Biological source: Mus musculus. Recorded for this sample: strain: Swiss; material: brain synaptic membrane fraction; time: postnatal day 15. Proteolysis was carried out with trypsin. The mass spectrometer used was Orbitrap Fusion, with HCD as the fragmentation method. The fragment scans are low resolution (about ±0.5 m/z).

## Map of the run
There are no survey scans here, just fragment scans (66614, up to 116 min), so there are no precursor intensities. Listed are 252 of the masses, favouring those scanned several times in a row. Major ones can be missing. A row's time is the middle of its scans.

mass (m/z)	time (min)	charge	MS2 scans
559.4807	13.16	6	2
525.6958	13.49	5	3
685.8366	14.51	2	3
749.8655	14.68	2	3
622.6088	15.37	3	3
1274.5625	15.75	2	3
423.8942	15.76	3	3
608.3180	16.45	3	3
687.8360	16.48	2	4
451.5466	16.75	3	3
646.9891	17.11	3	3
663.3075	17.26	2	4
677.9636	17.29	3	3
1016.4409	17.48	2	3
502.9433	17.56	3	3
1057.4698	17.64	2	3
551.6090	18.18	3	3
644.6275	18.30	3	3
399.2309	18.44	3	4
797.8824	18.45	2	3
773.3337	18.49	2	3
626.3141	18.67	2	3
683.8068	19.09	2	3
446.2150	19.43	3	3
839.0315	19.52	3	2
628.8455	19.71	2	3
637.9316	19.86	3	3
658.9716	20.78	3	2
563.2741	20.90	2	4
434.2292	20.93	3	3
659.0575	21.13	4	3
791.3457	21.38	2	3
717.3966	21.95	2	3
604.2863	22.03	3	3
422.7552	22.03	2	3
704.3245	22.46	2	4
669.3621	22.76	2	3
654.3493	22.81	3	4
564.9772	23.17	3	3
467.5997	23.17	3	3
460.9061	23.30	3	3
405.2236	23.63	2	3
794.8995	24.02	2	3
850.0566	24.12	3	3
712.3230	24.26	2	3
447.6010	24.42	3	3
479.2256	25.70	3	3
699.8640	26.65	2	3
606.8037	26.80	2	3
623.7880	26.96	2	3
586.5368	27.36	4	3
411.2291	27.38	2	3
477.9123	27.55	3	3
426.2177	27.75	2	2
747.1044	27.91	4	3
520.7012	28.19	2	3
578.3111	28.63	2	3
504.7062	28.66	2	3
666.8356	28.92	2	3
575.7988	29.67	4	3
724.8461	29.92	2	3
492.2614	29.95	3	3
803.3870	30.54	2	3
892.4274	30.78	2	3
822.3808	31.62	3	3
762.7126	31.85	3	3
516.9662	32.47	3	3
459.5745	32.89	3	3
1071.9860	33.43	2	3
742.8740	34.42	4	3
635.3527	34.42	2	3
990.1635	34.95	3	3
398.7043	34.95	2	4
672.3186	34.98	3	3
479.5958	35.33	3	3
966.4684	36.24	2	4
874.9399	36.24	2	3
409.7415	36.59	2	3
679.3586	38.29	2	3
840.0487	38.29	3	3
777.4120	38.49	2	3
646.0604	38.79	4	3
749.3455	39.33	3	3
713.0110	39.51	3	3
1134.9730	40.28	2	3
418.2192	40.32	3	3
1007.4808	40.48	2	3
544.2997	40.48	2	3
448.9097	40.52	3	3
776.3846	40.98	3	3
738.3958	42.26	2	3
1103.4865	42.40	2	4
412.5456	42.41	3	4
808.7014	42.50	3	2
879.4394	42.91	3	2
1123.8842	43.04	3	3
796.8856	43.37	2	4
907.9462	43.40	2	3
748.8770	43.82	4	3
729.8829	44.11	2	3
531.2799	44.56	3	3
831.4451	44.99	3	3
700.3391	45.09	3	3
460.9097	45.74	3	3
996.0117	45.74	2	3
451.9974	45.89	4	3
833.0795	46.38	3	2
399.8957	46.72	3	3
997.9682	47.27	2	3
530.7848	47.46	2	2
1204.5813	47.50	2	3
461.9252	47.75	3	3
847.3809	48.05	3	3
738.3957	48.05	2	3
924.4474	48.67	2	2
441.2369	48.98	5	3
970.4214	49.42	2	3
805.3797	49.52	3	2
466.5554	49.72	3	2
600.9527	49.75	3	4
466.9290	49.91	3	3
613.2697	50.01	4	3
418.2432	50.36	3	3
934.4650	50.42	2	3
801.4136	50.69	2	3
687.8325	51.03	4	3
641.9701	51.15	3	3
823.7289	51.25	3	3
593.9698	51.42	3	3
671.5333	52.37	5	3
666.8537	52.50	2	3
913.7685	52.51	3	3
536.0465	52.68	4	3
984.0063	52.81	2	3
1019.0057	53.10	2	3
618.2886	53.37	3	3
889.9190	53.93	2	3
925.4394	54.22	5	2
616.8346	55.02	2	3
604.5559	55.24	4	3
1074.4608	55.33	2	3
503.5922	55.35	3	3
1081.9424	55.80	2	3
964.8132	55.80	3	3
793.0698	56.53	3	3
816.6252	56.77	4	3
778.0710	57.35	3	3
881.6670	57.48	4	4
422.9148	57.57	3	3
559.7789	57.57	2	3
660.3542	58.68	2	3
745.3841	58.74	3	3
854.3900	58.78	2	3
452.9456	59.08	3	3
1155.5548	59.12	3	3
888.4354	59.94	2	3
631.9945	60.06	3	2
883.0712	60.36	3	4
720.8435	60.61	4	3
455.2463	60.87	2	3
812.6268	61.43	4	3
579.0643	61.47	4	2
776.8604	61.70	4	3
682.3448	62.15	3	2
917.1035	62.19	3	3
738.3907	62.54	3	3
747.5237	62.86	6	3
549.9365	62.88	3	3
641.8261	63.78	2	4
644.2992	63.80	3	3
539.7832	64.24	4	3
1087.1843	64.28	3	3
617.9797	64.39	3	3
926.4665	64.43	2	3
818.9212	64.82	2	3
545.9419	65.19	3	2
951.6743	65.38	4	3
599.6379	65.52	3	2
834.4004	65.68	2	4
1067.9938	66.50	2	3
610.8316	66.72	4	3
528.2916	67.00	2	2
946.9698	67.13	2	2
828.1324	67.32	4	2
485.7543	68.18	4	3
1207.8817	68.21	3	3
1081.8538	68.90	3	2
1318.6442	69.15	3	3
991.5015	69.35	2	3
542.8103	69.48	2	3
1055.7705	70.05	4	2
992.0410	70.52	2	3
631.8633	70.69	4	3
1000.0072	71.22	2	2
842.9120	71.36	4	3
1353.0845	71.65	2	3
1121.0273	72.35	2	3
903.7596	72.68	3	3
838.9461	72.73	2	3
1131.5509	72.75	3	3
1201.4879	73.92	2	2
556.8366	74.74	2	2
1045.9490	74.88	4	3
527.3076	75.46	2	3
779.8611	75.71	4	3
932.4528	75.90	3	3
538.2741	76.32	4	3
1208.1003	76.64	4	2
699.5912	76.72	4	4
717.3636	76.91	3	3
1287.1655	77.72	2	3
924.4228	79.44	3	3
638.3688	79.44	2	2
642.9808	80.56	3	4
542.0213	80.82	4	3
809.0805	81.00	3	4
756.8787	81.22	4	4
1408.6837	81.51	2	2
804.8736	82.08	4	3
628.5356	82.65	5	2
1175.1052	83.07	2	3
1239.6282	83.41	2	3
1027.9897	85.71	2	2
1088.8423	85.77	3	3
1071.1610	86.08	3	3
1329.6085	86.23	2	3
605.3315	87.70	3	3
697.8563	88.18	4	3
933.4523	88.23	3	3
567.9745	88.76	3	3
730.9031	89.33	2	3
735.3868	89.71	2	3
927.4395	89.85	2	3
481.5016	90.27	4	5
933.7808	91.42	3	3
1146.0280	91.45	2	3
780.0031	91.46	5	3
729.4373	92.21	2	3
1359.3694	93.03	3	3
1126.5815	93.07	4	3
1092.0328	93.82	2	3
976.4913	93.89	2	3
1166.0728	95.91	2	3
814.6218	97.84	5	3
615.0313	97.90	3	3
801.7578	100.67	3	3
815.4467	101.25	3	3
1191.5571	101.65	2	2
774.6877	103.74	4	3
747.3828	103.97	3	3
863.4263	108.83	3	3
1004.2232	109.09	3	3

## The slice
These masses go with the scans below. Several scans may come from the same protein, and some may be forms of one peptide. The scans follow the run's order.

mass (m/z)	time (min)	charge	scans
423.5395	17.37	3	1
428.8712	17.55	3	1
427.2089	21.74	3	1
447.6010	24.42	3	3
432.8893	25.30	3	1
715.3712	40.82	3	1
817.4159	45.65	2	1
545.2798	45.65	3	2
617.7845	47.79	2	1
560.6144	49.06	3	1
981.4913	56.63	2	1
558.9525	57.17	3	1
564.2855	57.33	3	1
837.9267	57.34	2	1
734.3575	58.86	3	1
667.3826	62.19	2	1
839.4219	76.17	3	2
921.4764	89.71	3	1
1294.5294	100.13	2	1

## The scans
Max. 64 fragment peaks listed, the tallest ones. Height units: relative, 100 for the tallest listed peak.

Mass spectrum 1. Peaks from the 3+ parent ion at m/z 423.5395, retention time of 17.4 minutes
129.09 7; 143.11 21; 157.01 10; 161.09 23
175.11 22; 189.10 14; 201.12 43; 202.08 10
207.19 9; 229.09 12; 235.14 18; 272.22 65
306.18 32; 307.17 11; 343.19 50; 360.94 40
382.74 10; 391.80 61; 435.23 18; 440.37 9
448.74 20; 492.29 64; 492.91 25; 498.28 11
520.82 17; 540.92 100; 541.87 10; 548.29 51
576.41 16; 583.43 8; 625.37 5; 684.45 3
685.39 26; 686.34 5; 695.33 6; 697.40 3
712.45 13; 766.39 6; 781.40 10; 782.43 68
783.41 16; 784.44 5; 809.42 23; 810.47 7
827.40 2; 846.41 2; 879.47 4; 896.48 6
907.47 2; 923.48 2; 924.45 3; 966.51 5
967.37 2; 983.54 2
Interpreted peaks: 175.11: y1 +R | 306.18: y2 +M | 435.23: y3 +E | 548.29: y4 +L | 685.39: y5 +H | 343.19: y5^2 | 782.43: y6 +P | 391.80: y6^2 | 896.48: y7 +N | 448.74: y7^2 | 983.54: y8 +S | 492.29: y8^2 | 520.82: y9^2 +G | 229.09: b2 +VE | 360.94: b7^2 | 382.74: y6-18^2 | 879.47: y7-17 | 966.51: y8-17 | 576.41: y10-18^2 | 235.14: b5-18^2 | 201.12: a2 | 686.34: y5 13C | 783.41: y6 13C | 967.37: y8-17 13C
Leading candidate: VEGSNPHLEMR (confidence 99%)
Protein: Cadherin-20 (Cdh20, Q9Z0M3)

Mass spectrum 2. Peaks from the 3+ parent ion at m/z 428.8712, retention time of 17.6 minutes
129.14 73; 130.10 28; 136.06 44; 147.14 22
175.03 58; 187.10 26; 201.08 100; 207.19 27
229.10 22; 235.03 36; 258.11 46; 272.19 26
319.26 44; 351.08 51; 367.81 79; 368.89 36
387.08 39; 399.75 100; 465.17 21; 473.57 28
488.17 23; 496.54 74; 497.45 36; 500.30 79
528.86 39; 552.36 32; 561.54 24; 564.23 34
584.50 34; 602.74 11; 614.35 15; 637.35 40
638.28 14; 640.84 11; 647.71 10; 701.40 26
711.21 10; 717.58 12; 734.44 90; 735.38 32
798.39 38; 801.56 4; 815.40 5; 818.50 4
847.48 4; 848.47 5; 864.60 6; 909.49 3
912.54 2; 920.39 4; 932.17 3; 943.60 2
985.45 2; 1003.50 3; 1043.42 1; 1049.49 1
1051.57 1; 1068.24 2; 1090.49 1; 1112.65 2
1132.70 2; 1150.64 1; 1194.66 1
Relative to scan 1, the neutral mass is about 16.00 Da heavier. Recurring here: that scan's b2 and y1. Shifted by that mass, divided by the ion's charge: scan 1's y4 to 564.23, y5 to 701.40, y5^2 to 351.08, y6 to 798.39, y6^2 to 399.75.
Interpreted peaks: 175.03: y1 +R | 564.23: y4 +LEM(ox) | 701.40: y5 +H | 351.08: y5^2 | 798.39: y6 +P | 399.75: y6^2 | 912.54: y7 +N | 500.30: y8^2 +S | 528.86: y9^2 +G | 229.10: b2 +VE | 187.10: b4^2 +GS | 201.08: a2 | 258.11: a3 | 473.57: b9-18^2 or b9-17^2
Leading candidate: VEGSNPHLEM(ox)R (confidence 99%)
Protein: Cadherin-20 (Cdh20, Q9Z0M3)

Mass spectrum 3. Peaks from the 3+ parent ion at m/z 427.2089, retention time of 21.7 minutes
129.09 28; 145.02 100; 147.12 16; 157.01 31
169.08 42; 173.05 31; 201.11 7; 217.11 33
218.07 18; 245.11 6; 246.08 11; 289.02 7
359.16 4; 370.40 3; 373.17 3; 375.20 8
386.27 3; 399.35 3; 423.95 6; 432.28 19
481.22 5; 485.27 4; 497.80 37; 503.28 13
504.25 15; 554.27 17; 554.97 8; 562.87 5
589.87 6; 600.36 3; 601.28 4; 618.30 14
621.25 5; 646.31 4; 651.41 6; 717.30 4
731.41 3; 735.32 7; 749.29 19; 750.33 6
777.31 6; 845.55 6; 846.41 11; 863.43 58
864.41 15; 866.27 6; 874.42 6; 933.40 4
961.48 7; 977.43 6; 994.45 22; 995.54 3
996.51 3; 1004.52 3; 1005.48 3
Interpreted peaks: 147.12: y1 +K | 503.28: y4 +REA | 618.30: y5 +D | 749.29: y6 +M | 375.20: y6^2 | 863.43: y7 +N | 432.28: y7^2 | 994.45: y8 +M | 497.80: y8^2 | 554.27: y9^2 +L | 589.87: y10^2 +A | 173.05: b2 +TA | 777.31: b7 | 933.40: b8 +R | 129.09: y1-18 | 485.27: y4-18 | 601.28: y5-17 | 846.41: y7-17 | 977.43: y8-17 | 145.02: a2 | 750.33: y6 13C | 864.41: y7 13C | 995.54: y8 13C
Leading candidate: TALMNMDREAK (confidence 99%)
Protein: Cadherin-20 (Cdh20, Q9Z0M3)

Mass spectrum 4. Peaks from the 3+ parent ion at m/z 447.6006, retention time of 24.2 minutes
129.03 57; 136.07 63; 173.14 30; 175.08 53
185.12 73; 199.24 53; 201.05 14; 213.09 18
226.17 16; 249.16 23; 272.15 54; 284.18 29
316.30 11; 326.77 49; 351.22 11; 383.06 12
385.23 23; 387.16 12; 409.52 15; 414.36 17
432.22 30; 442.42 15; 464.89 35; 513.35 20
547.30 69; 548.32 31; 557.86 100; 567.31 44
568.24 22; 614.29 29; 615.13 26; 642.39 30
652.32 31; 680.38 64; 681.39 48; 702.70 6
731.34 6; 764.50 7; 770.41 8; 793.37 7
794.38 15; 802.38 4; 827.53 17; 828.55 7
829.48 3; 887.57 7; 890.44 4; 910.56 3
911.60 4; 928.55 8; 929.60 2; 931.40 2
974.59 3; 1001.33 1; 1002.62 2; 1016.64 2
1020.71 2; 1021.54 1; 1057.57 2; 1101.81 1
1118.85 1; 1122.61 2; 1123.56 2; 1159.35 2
Interpreted peaks: -
Leading candidate: unknown

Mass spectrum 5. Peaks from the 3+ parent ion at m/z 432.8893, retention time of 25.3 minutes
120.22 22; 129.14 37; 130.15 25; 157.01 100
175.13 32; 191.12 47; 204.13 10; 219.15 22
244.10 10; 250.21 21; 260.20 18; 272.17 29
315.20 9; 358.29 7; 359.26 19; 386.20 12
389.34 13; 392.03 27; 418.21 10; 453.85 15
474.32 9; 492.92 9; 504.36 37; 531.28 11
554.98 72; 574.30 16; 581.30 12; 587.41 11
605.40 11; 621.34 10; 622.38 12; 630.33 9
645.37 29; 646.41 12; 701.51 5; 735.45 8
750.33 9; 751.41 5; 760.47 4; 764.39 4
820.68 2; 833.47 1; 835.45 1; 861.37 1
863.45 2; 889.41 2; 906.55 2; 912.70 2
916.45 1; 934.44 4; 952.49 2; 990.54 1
Interpreted peaks: 175.13: y1 +R | 359.26: y3 +LA | 474.32: y4 +D | 621.34: y5 +F | 389.34: y6^2 +R | 906.55: y7 +E | 453.85: y7^2 | 504.36: y8^2 +T | 554.98: y9^2 +T | 605.40: y10^2 +T | 157.01: y1-18 | 760.47: y6-17 | 889.41: y7-17 | 272.17: b3-18 | 120.22: immonium F
Leading candidate: STTTERFDLAR (confidence 99%)
Protein: Leucine-rich repeat transmembrane neuronal protein 3 (Lrrtm3, Q8BZ81)

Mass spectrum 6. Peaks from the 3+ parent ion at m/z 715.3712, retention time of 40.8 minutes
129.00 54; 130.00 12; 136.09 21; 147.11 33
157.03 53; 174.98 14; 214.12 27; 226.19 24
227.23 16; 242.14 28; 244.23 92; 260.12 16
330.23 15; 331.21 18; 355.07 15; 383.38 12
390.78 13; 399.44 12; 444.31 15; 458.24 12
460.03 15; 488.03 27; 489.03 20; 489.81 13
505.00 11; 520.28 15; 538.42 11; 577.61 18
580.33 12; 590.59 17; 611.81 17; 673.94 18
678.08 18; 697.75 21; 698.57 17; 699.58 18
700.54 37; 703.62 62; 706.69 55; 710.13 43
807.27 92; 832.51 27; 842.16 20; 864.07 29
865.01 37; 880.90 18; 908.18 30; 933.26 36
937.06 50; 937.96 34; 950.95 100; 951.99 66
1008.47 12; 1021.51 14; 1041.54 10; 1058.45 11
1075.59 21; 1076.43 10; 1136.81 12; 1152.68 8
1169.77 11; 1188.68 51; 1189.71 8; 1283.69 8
Interpreted peaks: 147.11: y1 +K | 1021.51: y9 | 807.27: b14^2 | 864.07: b15^2 +L | 226.19: b2-18 or y2-18 | 244.23: y2 or b2 | 331.21: y3 or b3 | 950.95: y17^2 or b17^2
Leading candidate: SRSERPPTVLMTEELSSPK (confidence 99%)
Protein: F-actin-uncapping protein LRRC16A (Carmil1, Q6EDY6)

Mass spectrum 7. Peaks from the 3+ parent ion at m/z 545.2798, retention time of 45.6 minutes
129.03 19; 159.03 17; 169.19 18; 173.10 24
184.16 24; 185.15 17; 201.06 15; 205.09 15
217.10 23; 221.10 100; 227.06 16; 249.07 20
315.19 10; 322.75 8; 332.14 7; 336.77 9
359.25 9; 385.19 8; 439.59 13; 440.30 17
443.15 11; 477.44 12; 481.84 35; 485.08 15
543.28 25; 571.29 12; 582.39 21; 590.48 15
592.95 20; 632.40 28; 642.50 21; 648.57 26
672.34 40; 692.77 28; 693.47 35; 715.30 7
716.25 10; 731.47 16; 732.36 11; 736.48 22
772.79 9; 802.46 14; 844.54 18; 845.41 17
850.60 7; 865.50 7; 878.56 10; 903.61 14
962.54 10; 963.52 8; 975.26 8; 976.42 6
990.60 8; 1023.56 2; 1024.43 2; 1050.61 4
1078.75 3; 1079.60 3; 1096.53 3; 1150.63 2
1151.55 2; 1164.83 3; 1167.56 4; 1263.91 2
Interpreted peaks: 736.48: y6 | 865.50: y7 +E | 962.54: y8 +P | 481.84: y8^2 | 159.03: b2 +TG | 315.19: b3 +R | 543.28: b5 +PM | 672.34: b6 +E | 336.77: b6^2 | 385.19: b7^2 +P | 129.03: y1-18 | 632.40: y5-17 | 1096.53: b10-18 | 963.52: y8 13C
Leading candidate: TGRPMEPESEFIIK (confidence 90%)
Protein: Cadherin-20 (Cdh20, Q9Z0M3)

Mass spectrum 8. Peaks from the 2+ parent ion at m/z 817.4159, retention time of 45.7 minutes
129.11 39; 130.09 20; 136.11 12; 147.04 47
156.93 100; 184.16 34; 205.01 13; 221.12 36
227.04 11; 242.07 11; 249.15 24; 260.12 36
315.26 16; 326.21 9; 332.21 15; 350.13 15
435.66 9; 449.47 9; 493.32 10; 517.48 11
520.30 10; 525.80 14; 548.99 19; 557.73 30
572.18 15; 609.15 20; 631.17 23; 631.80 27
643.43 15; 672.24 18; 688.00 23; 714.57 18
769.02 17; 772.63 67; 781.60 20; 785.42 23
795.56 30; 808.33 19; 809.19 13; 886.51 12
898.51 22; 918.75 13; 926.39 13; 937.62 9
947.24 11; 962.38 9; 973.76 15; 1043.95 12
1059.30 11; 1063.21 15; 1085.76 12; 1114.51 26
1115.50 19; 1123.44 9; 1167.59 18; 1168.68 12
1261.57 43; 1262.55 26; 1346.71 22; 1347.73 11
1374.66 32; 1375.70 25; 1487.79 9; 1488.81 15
Interpreted peaks: 147.04: y1 +K | 260.12: y2 +I | 520.30: y4 +FI | 315.26: b3 +TGR | 672.24: b6 +PME | 898.51: b8 +PE | 493.32: b9^2 +S | 1114.51: b10 +E | 557.73: b10^2 | 1261.57: b11 +F | 1374.66: b12 +I | 688.00: b12^2 | 1487.79: b13 +I | 129.11: y1-18 | 808.33: parent-18^2 | 1115.50: b10 13C | 1262.55: b11 13C | 1375.70: b12 13C
Leading candidate: TGRPMEPESEFIIK (confidence 99%)
Protein: Cadherin-20 (Cdh20, Q9Z0M3)

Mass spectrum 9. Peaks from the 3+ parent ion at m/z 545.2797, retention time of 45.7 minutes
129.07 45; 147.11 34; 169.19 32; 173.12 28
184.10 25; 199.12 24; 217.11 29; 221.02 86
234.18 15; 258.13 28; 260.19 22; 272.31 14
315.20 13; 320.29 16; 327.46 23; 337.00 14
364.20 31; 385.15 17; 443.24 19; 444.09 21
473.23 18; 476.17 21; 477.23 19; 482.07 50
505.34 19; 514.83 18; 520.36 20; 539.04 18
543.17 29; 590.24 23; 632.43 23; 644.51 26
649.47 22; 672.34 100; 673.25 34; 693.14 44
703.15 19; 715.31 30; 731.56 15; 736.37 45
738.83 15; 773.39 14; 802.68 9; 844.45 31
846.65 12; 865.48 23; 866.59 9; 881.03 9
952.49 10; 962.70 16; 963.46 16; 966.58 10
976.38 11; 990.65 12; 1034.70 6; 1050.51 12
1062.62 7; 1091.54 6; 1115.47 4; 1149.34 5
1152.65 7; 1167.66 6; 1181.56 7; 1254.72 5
The same neutral mass as scan 8, in a different charge state and at about the same time. The peaks in common include scan 8's b3, b6, y1, y2 and y4.
Interpreted peaks: 147.11: y1 +K | 260.19: y2 +I | 520.36: y4 +FI | 649.47: y5 +E | 736.37: y6 +S | 865.48: y7 +E | 482.07: y8^2 +P | 1091.54: y9 +E | 738.83: y12^2 +RPM | 315.20: b3 +TGR | 543.17: b5 +PM | 272.31: b5^2 | 672.34: b6 +E | 385.15: b7^2 +P | 129.07: y1-18 | 632.43: y5-17 | 673.25: b6 13C | 866.59: y7 13C
Leading candidate: TGRPMEPESEFIIK (confidence 99%)
Protein: Cadherin-20 (Cdh20, Q9Z0M3)

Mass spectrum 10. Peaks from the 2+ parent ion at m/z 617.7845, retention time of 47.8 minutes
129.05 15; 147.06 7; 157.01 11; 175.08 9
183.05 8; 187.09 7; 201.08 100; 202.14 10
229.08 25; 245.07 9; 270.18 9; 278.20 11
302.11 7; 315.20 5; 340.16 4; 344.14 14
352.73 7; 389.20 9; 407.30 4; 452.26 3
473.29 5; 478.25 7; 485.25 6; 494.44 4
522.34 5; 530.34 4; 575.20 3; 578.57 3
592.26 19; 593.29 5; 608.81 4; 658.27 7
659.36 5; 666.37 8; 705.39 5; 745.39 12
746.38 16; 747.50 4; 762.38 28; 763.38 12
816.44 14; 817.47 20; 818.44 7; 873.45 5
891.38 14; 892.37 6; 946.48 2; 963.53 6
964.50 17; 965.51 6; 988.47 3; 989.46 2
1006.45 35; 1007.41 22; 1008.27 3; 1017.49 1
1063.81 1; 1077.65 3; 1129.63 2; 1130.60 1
Interpreted peaks: 147.06: y1 +K | 278.20: y2 +M | 407.30: y3 +E | 478.25: y4 +A | 592.26: y5 +N | 705.39: y6 +I | 762.38: y7 +G | 891.38: y8 +E | 1006.45: y9 +D | 229.08: b2 +DL | 344.14: b3 +D | 473.29: b4 +E | 530.34: b5 +G | 129.05: y1-18 | 389.20: y3-18 | 575.20: y5-17 | 745.39: y7-17 | 873.45: y8-18 | 988.47: y9-18 | 201.08: a2 | 608.81: parent-18^2 | 593.29: y5 13C | 763.38: y7 13C | 892.37: y8 13C | 1007.41: y9 13C
Leading candidate: DLDEGINAEMK (confidence 99%)
Protein: Cadherin-20 (Cdh20, Q9Z0M3)

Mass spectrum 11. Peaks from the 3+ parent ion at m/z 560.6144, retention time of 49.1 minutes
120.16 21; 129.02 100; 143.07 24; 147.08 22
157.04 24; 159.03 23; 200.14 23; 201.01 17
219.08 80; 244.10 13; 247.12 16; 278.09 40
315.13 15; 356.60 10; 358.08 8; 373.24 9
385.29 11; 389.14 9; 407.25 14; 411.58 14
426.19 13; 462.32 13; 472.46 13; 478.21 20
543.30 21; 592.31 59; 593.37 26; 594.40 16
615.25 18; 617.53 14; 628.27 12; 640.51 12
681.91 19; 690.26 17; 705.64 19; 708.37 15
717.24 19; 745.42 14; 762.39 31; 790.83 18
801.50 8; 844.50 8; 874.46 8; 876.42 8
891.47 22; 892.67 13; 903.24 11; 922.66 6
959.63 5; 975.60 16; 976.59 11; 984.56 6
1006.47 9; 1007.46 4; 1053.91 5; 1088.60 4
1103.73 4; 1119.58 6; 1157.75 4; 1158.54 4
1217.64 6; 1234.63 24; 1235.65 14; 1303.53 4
Relative to scan 10, this peptide measures about 445.27 Da heavier. The peaks in common include scan 10's y1, y2, y3, y4, y5, y7, y8 and y9. Moved by the same mass: that scan's b5 to 975.60 (b9 here).
Interpreted peaks: 147.08: y1 +K | 278.09: y2 +M | 407.25: y3 +E | 478.21: y4 +A | 592.31: y5 +N | 762.39: y7 +GI | 891.47: y8 +E | 1006.47: y9 +D | 1119.58: y10 +L | 1234.63: y11 +D | 681.91: y12^2 +K | 717.24: y13^2 +A | 790.83: y14^2 +F | 247.12: b2 +VF | 975.60: b9 | 1088.60: b10 +I | 129.02: y1-18 | 389.14: y3-18 | 874.46: y8-17 | 1217.64: y11-17 | 708.37: y13-18^2 | 543.30: b5-18 | 219.08: a2 | 120.16: immonium F | 593.37: y5 13C | 976.59: b9 13C | 1007.46: y9 13C | 1235.65: y11 13C
Leading candidate: VFAKDLDEGINAEMK (confidence 99%)
Protein: Cadherin-20 (Cdh20, Q9Z0M3)

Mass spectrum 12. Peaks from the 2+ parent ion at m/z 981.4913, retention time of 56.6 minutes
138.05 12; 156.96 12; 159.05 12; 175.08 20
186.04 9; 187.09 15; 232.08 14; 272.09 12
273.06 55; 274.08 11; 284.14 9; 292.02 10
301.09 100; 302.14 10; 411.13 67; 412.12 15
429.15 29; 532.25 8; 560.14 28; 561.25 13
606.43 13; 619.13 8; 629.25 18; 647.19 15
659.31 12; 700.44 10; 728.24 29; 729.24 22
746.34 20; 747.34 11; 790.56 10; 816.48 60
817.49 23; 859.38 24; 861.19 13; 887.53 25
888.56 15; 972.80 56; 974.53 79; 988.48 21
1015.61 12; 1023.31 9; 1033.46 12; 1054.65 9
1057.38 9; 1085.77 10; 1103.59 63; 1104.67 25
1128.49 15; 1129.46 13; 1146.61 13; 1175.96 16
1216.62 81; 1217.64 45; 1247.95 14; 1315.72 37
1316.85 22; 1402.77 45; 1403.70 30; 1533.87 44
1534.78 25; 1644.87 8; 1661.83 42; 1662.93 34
Interpreted peaks: 175.08: y1 +R | 232.08: y2 +G | 606.43: y6 | 816.48: y8 +PI | 887.53: y9 +A | 974.53: y10 +S | 1103.59: y11 +E | 1216.62: y12 +L | 1315.72: y13 +V | 1402.77: y14 +S | 1533.87: y15 +M | 1661.83: y16 +Q | 301.09: b2 +HY | 429.15: b3 +Q | 560.14: b4 +M | 647.19: b5 +S | 746.34: b6 +V | 859.38: b7 +L | 988.48: b8 +E | 1146.61: b10 +SA | 1644.87: y16-17 | 284.14: b2-17 | 411.13: b3-18 | 629.25: b5-18 | 728.24: b6-18 | 1057.38: b9-18 | 1128.49: b10-18 | 273.06: a2 | 532.25: a4 | 619.13: a5 | 972.80: parent-18^2 | 561.25: b4 13C | 747.34: b6 13C | 817.49: y8 13C | 888.56: y9 13C | 1104.67: y11 13C | 1217.64: y12 13C | 1316.85: y13 13C | 1403.70: y14 13C | 1534.78: y15 13C | 1662.93: y16 13C
Leading candidate: HYQMSVLESAPISSTVGR (confidence 99%)
Protein: Cadherin-20 (Cdh20, Q9Z0M3)

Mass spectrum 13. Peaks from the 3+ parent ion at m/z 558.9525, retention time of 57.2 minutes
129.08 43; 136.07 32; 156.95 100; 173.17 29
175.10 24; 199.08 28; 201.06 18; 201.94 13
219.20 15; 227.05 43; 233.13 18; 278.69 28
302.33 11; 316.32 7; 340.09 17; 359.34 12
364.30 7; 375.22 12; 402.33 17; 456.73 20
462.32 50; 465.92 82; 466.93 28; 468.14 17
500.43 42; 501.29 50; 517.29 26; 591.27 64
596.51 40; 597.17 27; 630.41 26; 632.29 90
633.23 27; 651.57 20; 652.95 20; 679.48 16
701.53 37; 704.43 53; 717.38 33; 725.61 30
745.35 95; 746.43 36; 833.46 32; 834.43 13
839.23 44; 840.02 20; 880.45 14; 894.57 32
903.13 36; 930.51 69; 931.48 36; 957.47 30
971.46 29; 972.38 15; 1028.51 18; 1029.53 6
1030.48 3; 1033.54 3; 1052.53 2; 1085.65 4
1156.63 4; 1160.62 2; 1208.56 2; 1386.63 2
Interpreted peaks: 175.10: y1 +R | 375.22: y3 +LS | 462.32: y4 +S | 591.27: y5 +E | 704.43: y6 +I | 833.46: y7 +E | 930.51: y8 +P | 465.92: y8^2 | 501.29: b4 | 632.29: b5 +M | 745.35: b6 +L | 971.46: b8 +PE | 456.73: y8-18^2 | 1156.63: y10-18 | 364.30: b6-18^2 | 717.38: a6 | 633.23: b5 13C | 746.43: b6 13C | 834.43: y7 13C | 931.48: y8 13C | 972.38: b8 13C
Leading candidate: TRQDMLPEIESLSR (confidence 99%)
Protein: Cadherin-20 (Cdh20, Q9Z0M3)

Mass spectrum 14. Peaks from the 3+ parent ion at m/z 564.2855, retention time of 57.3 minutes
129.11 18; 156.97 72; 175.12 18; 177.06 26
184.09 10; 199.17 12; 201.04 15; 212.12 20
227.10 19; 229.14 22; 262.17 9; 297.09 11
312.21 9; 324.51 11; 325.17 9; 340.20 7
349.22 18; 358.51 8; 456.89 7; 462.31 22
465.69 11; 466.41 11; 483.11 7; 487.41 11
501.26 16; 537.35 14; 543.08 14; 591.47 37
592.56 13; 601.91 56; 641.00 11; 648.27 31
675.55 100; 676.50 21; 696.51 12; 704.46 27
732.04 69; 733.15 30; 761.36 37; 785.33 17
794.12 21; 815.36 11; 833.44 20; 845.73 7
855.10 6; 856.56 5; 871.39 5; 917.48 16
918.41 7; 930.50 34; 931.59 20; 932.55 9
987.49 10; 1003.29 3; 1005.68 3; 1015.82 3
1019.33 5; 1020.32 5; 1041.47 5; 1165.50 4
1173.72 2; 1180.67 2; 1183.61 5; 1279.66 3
Against scan 13, the neutral mass is about 16.00 Da heavier. Shared peaks include that scan's b4, y1, y4, y5, y6, y7, y8 and y8^2. Shifted by that mass: that scan's b5 to 648.27, b6 to 761.36, b8 to 987.49.
Interpreted peaks: 175.12: y1 +R | 262.17: y2 +S | 462.31: y4 +SL | 591.47: y5 +E | 704.46: y6 +I | 833.44: y7 +E | 930.50: y8 +P | 465.69: y8^2 | 501.26: b4 | 648.27: b5 +M(ox) | 761.36: b6 +L | 987.49: b8 +PE | 456.89: y8-18^2 | 592.56: y5 13C | 931.59: y8 13C
Leading candidate: TRQDM(ox)LPEIESLSR (confidence 99%)
Protein: Cadherin-20 (Cdh20, Q9Z0M3)

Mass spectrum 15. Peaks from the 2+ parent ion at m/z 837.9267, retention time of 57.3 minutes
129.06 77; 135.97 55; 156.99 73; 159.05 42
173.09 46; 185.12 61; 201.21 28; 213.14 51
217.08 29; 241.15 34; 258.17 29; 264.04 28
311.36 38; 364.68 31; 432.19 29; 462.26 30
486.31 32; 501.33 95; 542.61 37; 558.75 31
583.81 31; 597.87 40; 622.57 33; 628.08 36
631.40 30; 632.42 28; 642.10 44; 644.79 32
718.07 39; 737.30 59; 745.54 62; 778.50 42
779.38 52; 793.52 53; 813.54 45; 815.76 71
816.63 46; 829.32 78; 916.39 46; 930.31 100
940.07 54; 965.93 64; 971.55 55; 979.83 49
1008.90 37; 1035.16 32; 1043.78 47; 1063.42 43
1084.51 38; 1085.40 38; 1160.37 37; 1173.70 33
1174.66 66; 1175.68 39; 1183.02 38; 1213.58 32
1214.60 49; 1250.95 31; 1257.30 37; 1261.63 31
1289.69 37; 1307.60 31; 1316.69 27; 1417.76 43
Same neutral mass as scan 13, at another charge and at about the same time. The peaks in common include that scan's b4, b6, b8, y4 and y8.
Interpreted peaks: 462.26: y4 | 930.31: y8 | 1043.78: y9 +L | 1174.66: y10 +M | 1289.69: y11 +D | 1417.76: y12 +Q | 258.17: b2 +TR | 501.33: b4 +QD | 745.54: b6 +ML | 971.55: b8 +PE | 1084.51: b9 +I | 1213.58: b10 +E | 829.32: parent-18^2 | 1175.68: y10 13C
Leading candidate: TRQDMLPEIESLSR (confidence 99%)
Protein: Cadherin-20 (Cdh20, Q9Z0M3)

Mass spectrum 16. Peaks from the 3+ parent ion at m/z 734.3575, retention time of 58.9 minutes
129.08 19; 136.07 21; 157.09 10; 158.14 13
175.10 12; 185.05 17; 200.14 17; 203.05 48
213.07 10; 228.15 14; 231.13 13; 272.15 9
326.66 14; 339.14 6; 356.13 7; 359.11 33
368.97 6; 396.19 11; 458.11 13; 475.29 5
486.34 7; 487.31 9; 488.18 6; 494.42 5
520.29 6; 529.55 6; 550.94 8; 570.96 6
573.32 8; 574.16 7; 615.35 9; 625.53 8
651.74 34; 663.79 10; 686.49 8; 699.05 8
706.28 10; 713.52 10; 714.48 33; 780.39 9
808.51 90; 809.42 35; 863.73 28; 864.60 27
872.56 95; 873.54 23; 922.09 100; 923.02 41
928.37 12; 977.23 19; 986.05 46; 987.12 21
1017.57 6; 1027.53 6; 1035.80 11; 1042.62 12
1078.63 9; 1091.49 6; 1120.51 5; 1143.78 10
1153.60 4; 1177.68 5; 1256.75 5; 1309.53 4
Interpreted peaks: 175.10: y1 +R | 326.66: y5^2 | 1042.62: y8 +QFD | 663.79: y11^2 +GNI | 714.48: y12^2 +T | 520.29: y13^3 +M | 808.51: y14^2 +G | 872.56: y15^2 +Q | 922.09: y16^2 +V | 986.05: y17^2 +Q | 1035.80: y18^2 +V | 231.13: b2 +MV | 359.11: b3 +Q | 157.09: y1-18 | 158.14: y1-17 | 1309.53: y11-17 | 213.07: b2-18 | 203.05: a2 | 615.35: a6 or y16^3 | 136.07: immonium Y
Leading candidate: MVQVQGMTGNIQFDTYGRR (confidence 99%)
Protein: Glutamate receptor 3 (Gria3, Q9Z2W9)

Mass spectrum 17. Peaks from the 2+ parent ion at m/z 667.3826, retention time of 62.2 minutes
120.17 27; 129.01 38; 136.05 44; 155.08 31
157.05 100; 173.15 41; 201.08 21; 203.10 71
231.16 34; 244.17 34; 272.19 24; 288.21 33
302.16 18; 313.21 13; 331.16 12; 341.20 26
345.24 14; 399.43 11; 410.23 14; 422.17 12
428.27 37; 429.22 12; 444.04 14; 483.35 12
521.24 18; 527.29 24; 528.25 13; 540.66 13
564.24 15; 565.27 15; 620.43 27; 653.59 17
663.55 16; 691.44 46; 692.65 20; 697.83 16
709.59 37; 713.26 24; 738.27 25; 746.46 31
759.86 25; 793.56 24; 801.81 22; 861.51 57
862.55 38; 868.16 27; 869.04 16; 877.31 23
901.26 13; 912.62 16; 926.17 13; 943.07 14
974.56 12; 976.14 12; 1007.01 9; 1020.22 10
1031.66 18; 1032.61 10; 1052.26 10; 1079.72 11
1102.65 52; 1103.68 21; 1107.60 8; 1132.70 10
Interpreted peaks: 244.17: y2 +PK | 341.20: y3 +P | 653.59: y6 +RGV | 231.16: b2 +ET | 302.16: b3 +A | 399.43: b4 +P | 527.29: b5 +K | 129.01: y1-18 | 203.10: a2
Leading candidate: ETAPKPGRGVPPK (confidence 98%)
Protein: WD repeat-containing protein 46 (Wdr46, Q9Z0H1)

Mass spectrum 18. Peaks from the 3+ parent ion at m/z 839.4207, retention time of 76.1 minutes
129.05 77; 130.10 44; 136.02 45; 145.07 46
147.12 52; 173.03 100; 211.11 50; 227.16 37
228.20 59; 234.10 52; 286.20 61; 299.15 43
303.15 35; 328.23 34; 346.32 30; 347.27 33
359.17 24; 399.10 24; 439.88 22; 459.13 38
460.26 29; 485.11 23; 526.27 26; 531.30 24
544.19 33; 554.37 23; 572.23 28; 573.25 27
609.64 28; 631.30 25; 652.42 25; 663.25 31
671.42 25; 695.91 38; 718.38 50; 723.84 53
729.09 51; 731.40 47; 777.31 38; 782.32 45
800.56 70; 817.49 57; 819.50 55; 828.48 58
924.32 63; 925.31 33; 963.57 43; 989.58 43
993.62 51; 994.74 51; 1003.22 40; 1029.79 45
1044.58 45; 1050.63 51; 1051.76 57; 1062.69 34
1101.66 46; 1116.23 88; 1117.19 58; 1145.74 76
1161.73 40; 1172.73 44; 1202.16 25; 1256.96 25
Compared with scan 3, the neutral mass is about 1236.64 Da heavier. Recurring here: that scan's b2 and y1. Moved by the same mass, divided by the ion's charge: scan 3's y6^2 to 993.62 (y16^2 here), y7^2 to 1050.63 (y17^2 here), y8^2 to 1116.23 (y18^2 here), y9^2 to 1172.73 (y19^2 here).
Interpreted peaks: 147.12: y1 +K | 346.32: y3 +QA | 459.13: y4 +I | 572.23: y5 +I | 671.42: y6 +V | 800.56: y7 +E | 963.57: y8 +Y | 993.62: y16^2 | 1050.63: y17^2 +N | 1116.23: y18^2 +M | 1172.73: y19^2 +L | 782.32: y19^3 | 173.03: b2 +TA | 286.20: b3 +L | 531.30: b5 +MN | 631.30: b11^2 | 695.91: b12^2 +E | 1029.79: b17^2 | 129.05: y1-18 | 328.23: y3-18 | 554.37: y5-18 | 399.10: b4-18 | 145.07: a2 | 777.31: b7 or b13^2 | 136.02: immonium Y
Leading candidate: TALMNMDREAKEYYEVIIQAK (confidence 99%)
Protein: Cadherin-20 (Cdh20, Q9Z0M3)

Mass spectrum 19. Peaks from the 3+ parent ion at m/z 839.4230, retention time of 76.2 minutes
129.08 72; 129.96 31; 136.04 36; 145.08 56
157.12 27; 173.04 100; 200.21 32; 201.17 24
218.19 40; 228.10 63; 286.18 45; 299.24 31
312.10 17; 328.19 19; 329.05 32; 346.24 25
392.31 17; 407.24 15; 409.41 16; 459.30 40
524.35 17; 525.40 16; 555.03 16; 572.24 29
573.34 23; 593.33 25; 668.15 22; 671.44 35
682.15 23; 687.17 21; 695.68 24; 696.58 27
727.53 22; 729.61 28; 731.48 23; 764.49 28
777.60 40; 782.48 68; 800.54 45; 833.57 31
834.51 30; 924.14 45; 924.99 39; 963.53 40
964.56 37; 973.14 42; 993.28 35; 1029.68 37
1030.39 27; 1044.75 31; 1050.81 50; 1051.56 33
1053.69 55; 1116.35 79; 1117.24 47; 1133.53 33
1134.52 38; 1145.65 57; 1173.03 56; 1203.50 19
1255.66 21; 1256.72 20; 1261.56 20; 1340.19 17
The same precursor as scan 18 and at about the same time. Recurring here: that scan's y5, y6, y7, y8, y16^2, y17^2, y18^2 and y19^2.
Interpreted peaks: 218.19: y2 +AK | 346.24: y3 +Q | 459.30: y4 +I | 572.24: y5 +I | 671.44: y6 +V | 800.54: y7 +E | 963.53: y8 +Y | 1255.66: y10 +EY | 993.28: y16^2 | 1050.81: y17^2 +N | 1116.35: y18^2 +M | 1173.03: y19^2 +L | 173.04: b2 +TA | 286.18: b3 +L | 1133.53: b10 | 1261.56: b11 +K | 695.68: b12^2 +E | 777.60: b13^2 +Y | 973.14: b16^2 +YEV | 1029.68: b17^2 +I | 129.08: y1-18 | 328.19: y3-18 | 145.08: a2 | 833.57: parent-18^3 | 136.04: immonium Y | 1256.72: y10 13C
Leading candidate: TALMNMDREAKEYYEVIIQAK (confidence 99%)
Protein: Cadherin-20 (Cdh20, Q9Z0M3)

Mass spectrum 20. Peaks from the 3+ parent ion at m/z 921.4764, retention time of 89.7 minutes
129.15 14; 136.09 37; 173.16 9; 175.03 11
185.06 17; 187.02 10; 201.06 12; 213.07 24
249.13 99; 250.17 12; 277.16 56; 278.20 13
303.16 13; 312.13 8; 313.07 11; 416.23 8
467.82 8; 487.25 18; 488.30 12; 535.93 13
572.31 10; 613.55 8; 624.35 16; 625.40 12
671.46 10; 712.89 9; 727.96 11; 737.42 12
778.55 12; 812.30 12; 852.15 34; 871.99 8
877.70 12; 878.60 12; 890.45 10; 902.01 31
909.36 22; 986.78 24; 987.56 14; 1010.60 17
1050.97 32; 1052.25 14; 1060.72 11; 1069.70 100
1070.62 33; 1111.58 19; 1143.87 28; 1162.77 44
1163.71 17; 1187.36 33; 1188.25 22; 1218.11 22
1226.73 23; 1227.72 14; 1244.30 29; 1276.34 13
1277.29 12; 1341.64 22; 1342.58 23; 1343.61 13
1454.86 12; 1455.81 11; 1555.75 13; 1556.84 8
Interpreted peaks: 175.03: y1 +R | 303.16: y2 +Q | 416.23: y3 +I | 487.25: y4 +A | 624.35: y5 +H | 737.42: y6 +I | 909.36: y8 +GD | 1010.60: y9 +T | 1111.58: y10 +T | 1226.73: y11 +D | 1341.64: y12 +D | 671.46: y12^2 | 1454.86: y13 +I | 727.96: y13^2 | 1555.75: y14 +T | 778.55: y14^2 | 852.15: y15^2 +F | 986.78: y18^2 +GIV | 1050.97: y20^2 +GA | 1143.87: y22^2 +GE | 1187.36: y23^2 +S | 277.16: b2 +YI | 1060.72: b11 | 1069.70: b21^2 | 249.13: a2 | 136.09: immonium Y | 1227.72: y11 13C | 1342.58: y12 13C | 1455.81: y13 13C | 1556.84: y14 13C
Leading candidate: YILSGEGAGIVFTIDDTTGDIHAIQR (confidence 90%)
Protein: Cadherin-20 (Cdh20, Q9Z0M3)

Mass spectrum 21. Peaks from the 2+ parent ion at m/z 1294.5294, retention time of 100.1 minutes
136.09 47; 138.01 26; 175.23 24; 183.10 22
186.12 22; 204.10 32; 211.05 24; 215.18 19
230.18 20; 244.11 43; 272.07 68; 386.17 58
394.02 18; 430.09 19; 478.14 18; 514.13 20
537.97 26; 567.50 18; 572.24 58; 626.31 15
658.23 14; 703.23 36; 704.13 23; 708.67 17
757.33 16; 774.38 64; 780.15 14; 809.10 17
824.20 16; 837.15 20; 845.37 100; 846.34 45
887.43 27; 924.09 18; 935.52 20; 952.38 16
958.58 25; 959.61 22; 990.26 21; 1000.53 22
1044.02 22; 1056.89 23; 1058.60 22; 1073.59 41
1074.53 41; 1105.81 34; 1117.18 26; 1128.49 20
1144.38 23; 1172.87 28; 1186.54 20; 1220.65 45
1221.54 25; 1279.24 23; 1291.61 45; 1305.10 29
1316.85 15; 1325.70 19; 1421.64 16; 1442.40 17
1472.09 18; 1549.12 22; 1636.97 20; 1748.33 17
Interpreted peaks: 175.23: y1 +R | 272.07: y2 +P | 386.17: y3 +N | 572.24: y4 +W | 703.23: y5 +M | 774.38: y6 +A | 845.37: y7 +A | 958.58: y8 +I | 1073.59: y9 +D | 1220.65: y10 +F | 1291.61: y11 +A | 1636.97: y14 +DTE | 394.02: b3 +YDD | 952.38: b9 | 757.33: y6-17 | 846.34: y7 13C | 1221.54: y10 13C
Leading candidate: YDDEGGGEEDTEAFDIAAMWNPR (confidence 99%)
Protein: Cadherin-20 (Cdh20, Q9Z0M3)

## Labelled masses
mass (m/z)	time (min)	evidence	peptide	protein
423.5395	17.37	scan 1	VEGSNPHLEMR	Cdh20
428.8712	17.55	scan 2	VEGSNPHLEM(ox)R	Cdh20
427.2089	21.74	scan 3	TALMNMDREAK	Cdh20
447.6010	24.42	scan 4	unknown	-
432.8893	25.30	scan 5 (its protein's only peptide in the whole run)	STTTERFDLAR	Lrrtm3 (rests on one peptide)
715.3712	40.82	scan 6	SRSERPPTVLMTEELSSPK	Carmil1
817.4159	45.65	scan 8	TGRPMEPESEFIIK	Cdh20
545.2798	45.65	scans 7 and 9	TGRPMEPESEFIIK	Cdh20
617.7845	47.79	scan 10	DLDEGINAEMK	Cdh20
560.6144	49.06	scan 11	VFAKDLDEGINAEMK	Cdh20
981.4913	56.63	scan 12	HYQMSVLESAPISSTVGR	Cdh20
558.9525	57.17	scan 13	TRQDMLPEIESLSR	Cdh20
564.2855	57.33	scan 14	TRQDM(ox)LPEIESLSR	Cdh20
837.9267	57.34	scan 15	TRQDMLPEIESLSR	Cdh20
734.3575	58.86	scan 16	MVQVQGMTGNIQFDTYGRR	Gria3
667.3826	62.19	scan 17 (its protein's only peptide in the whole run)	ETAPKPGRGVPPK	Wdr46 (rests on one peptide)
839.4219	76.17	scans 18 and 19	TALMNMDREAKEYYEVIIQAK	Cdh20
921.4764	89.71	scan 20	YILSGEGAGIVFTIDDTTGDIHAIQR	Cdh20
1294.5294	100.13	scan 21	YDDEGGGEEDTEAFDIAAMWNPR	Cdh20

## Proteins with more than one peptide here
- Scans 1, 2, 3, 7, 8, 9, 10, 11, 12, 13, 14, 15, 18, 19, 20 and 21: 10 peptides of Cadherin-20 (Cdh20, Q9Z0M3). These scans cover residues 96-121, 141-154, 225-245, 278-310, 353-363, 665-687 and 697-710 of its 801 residues.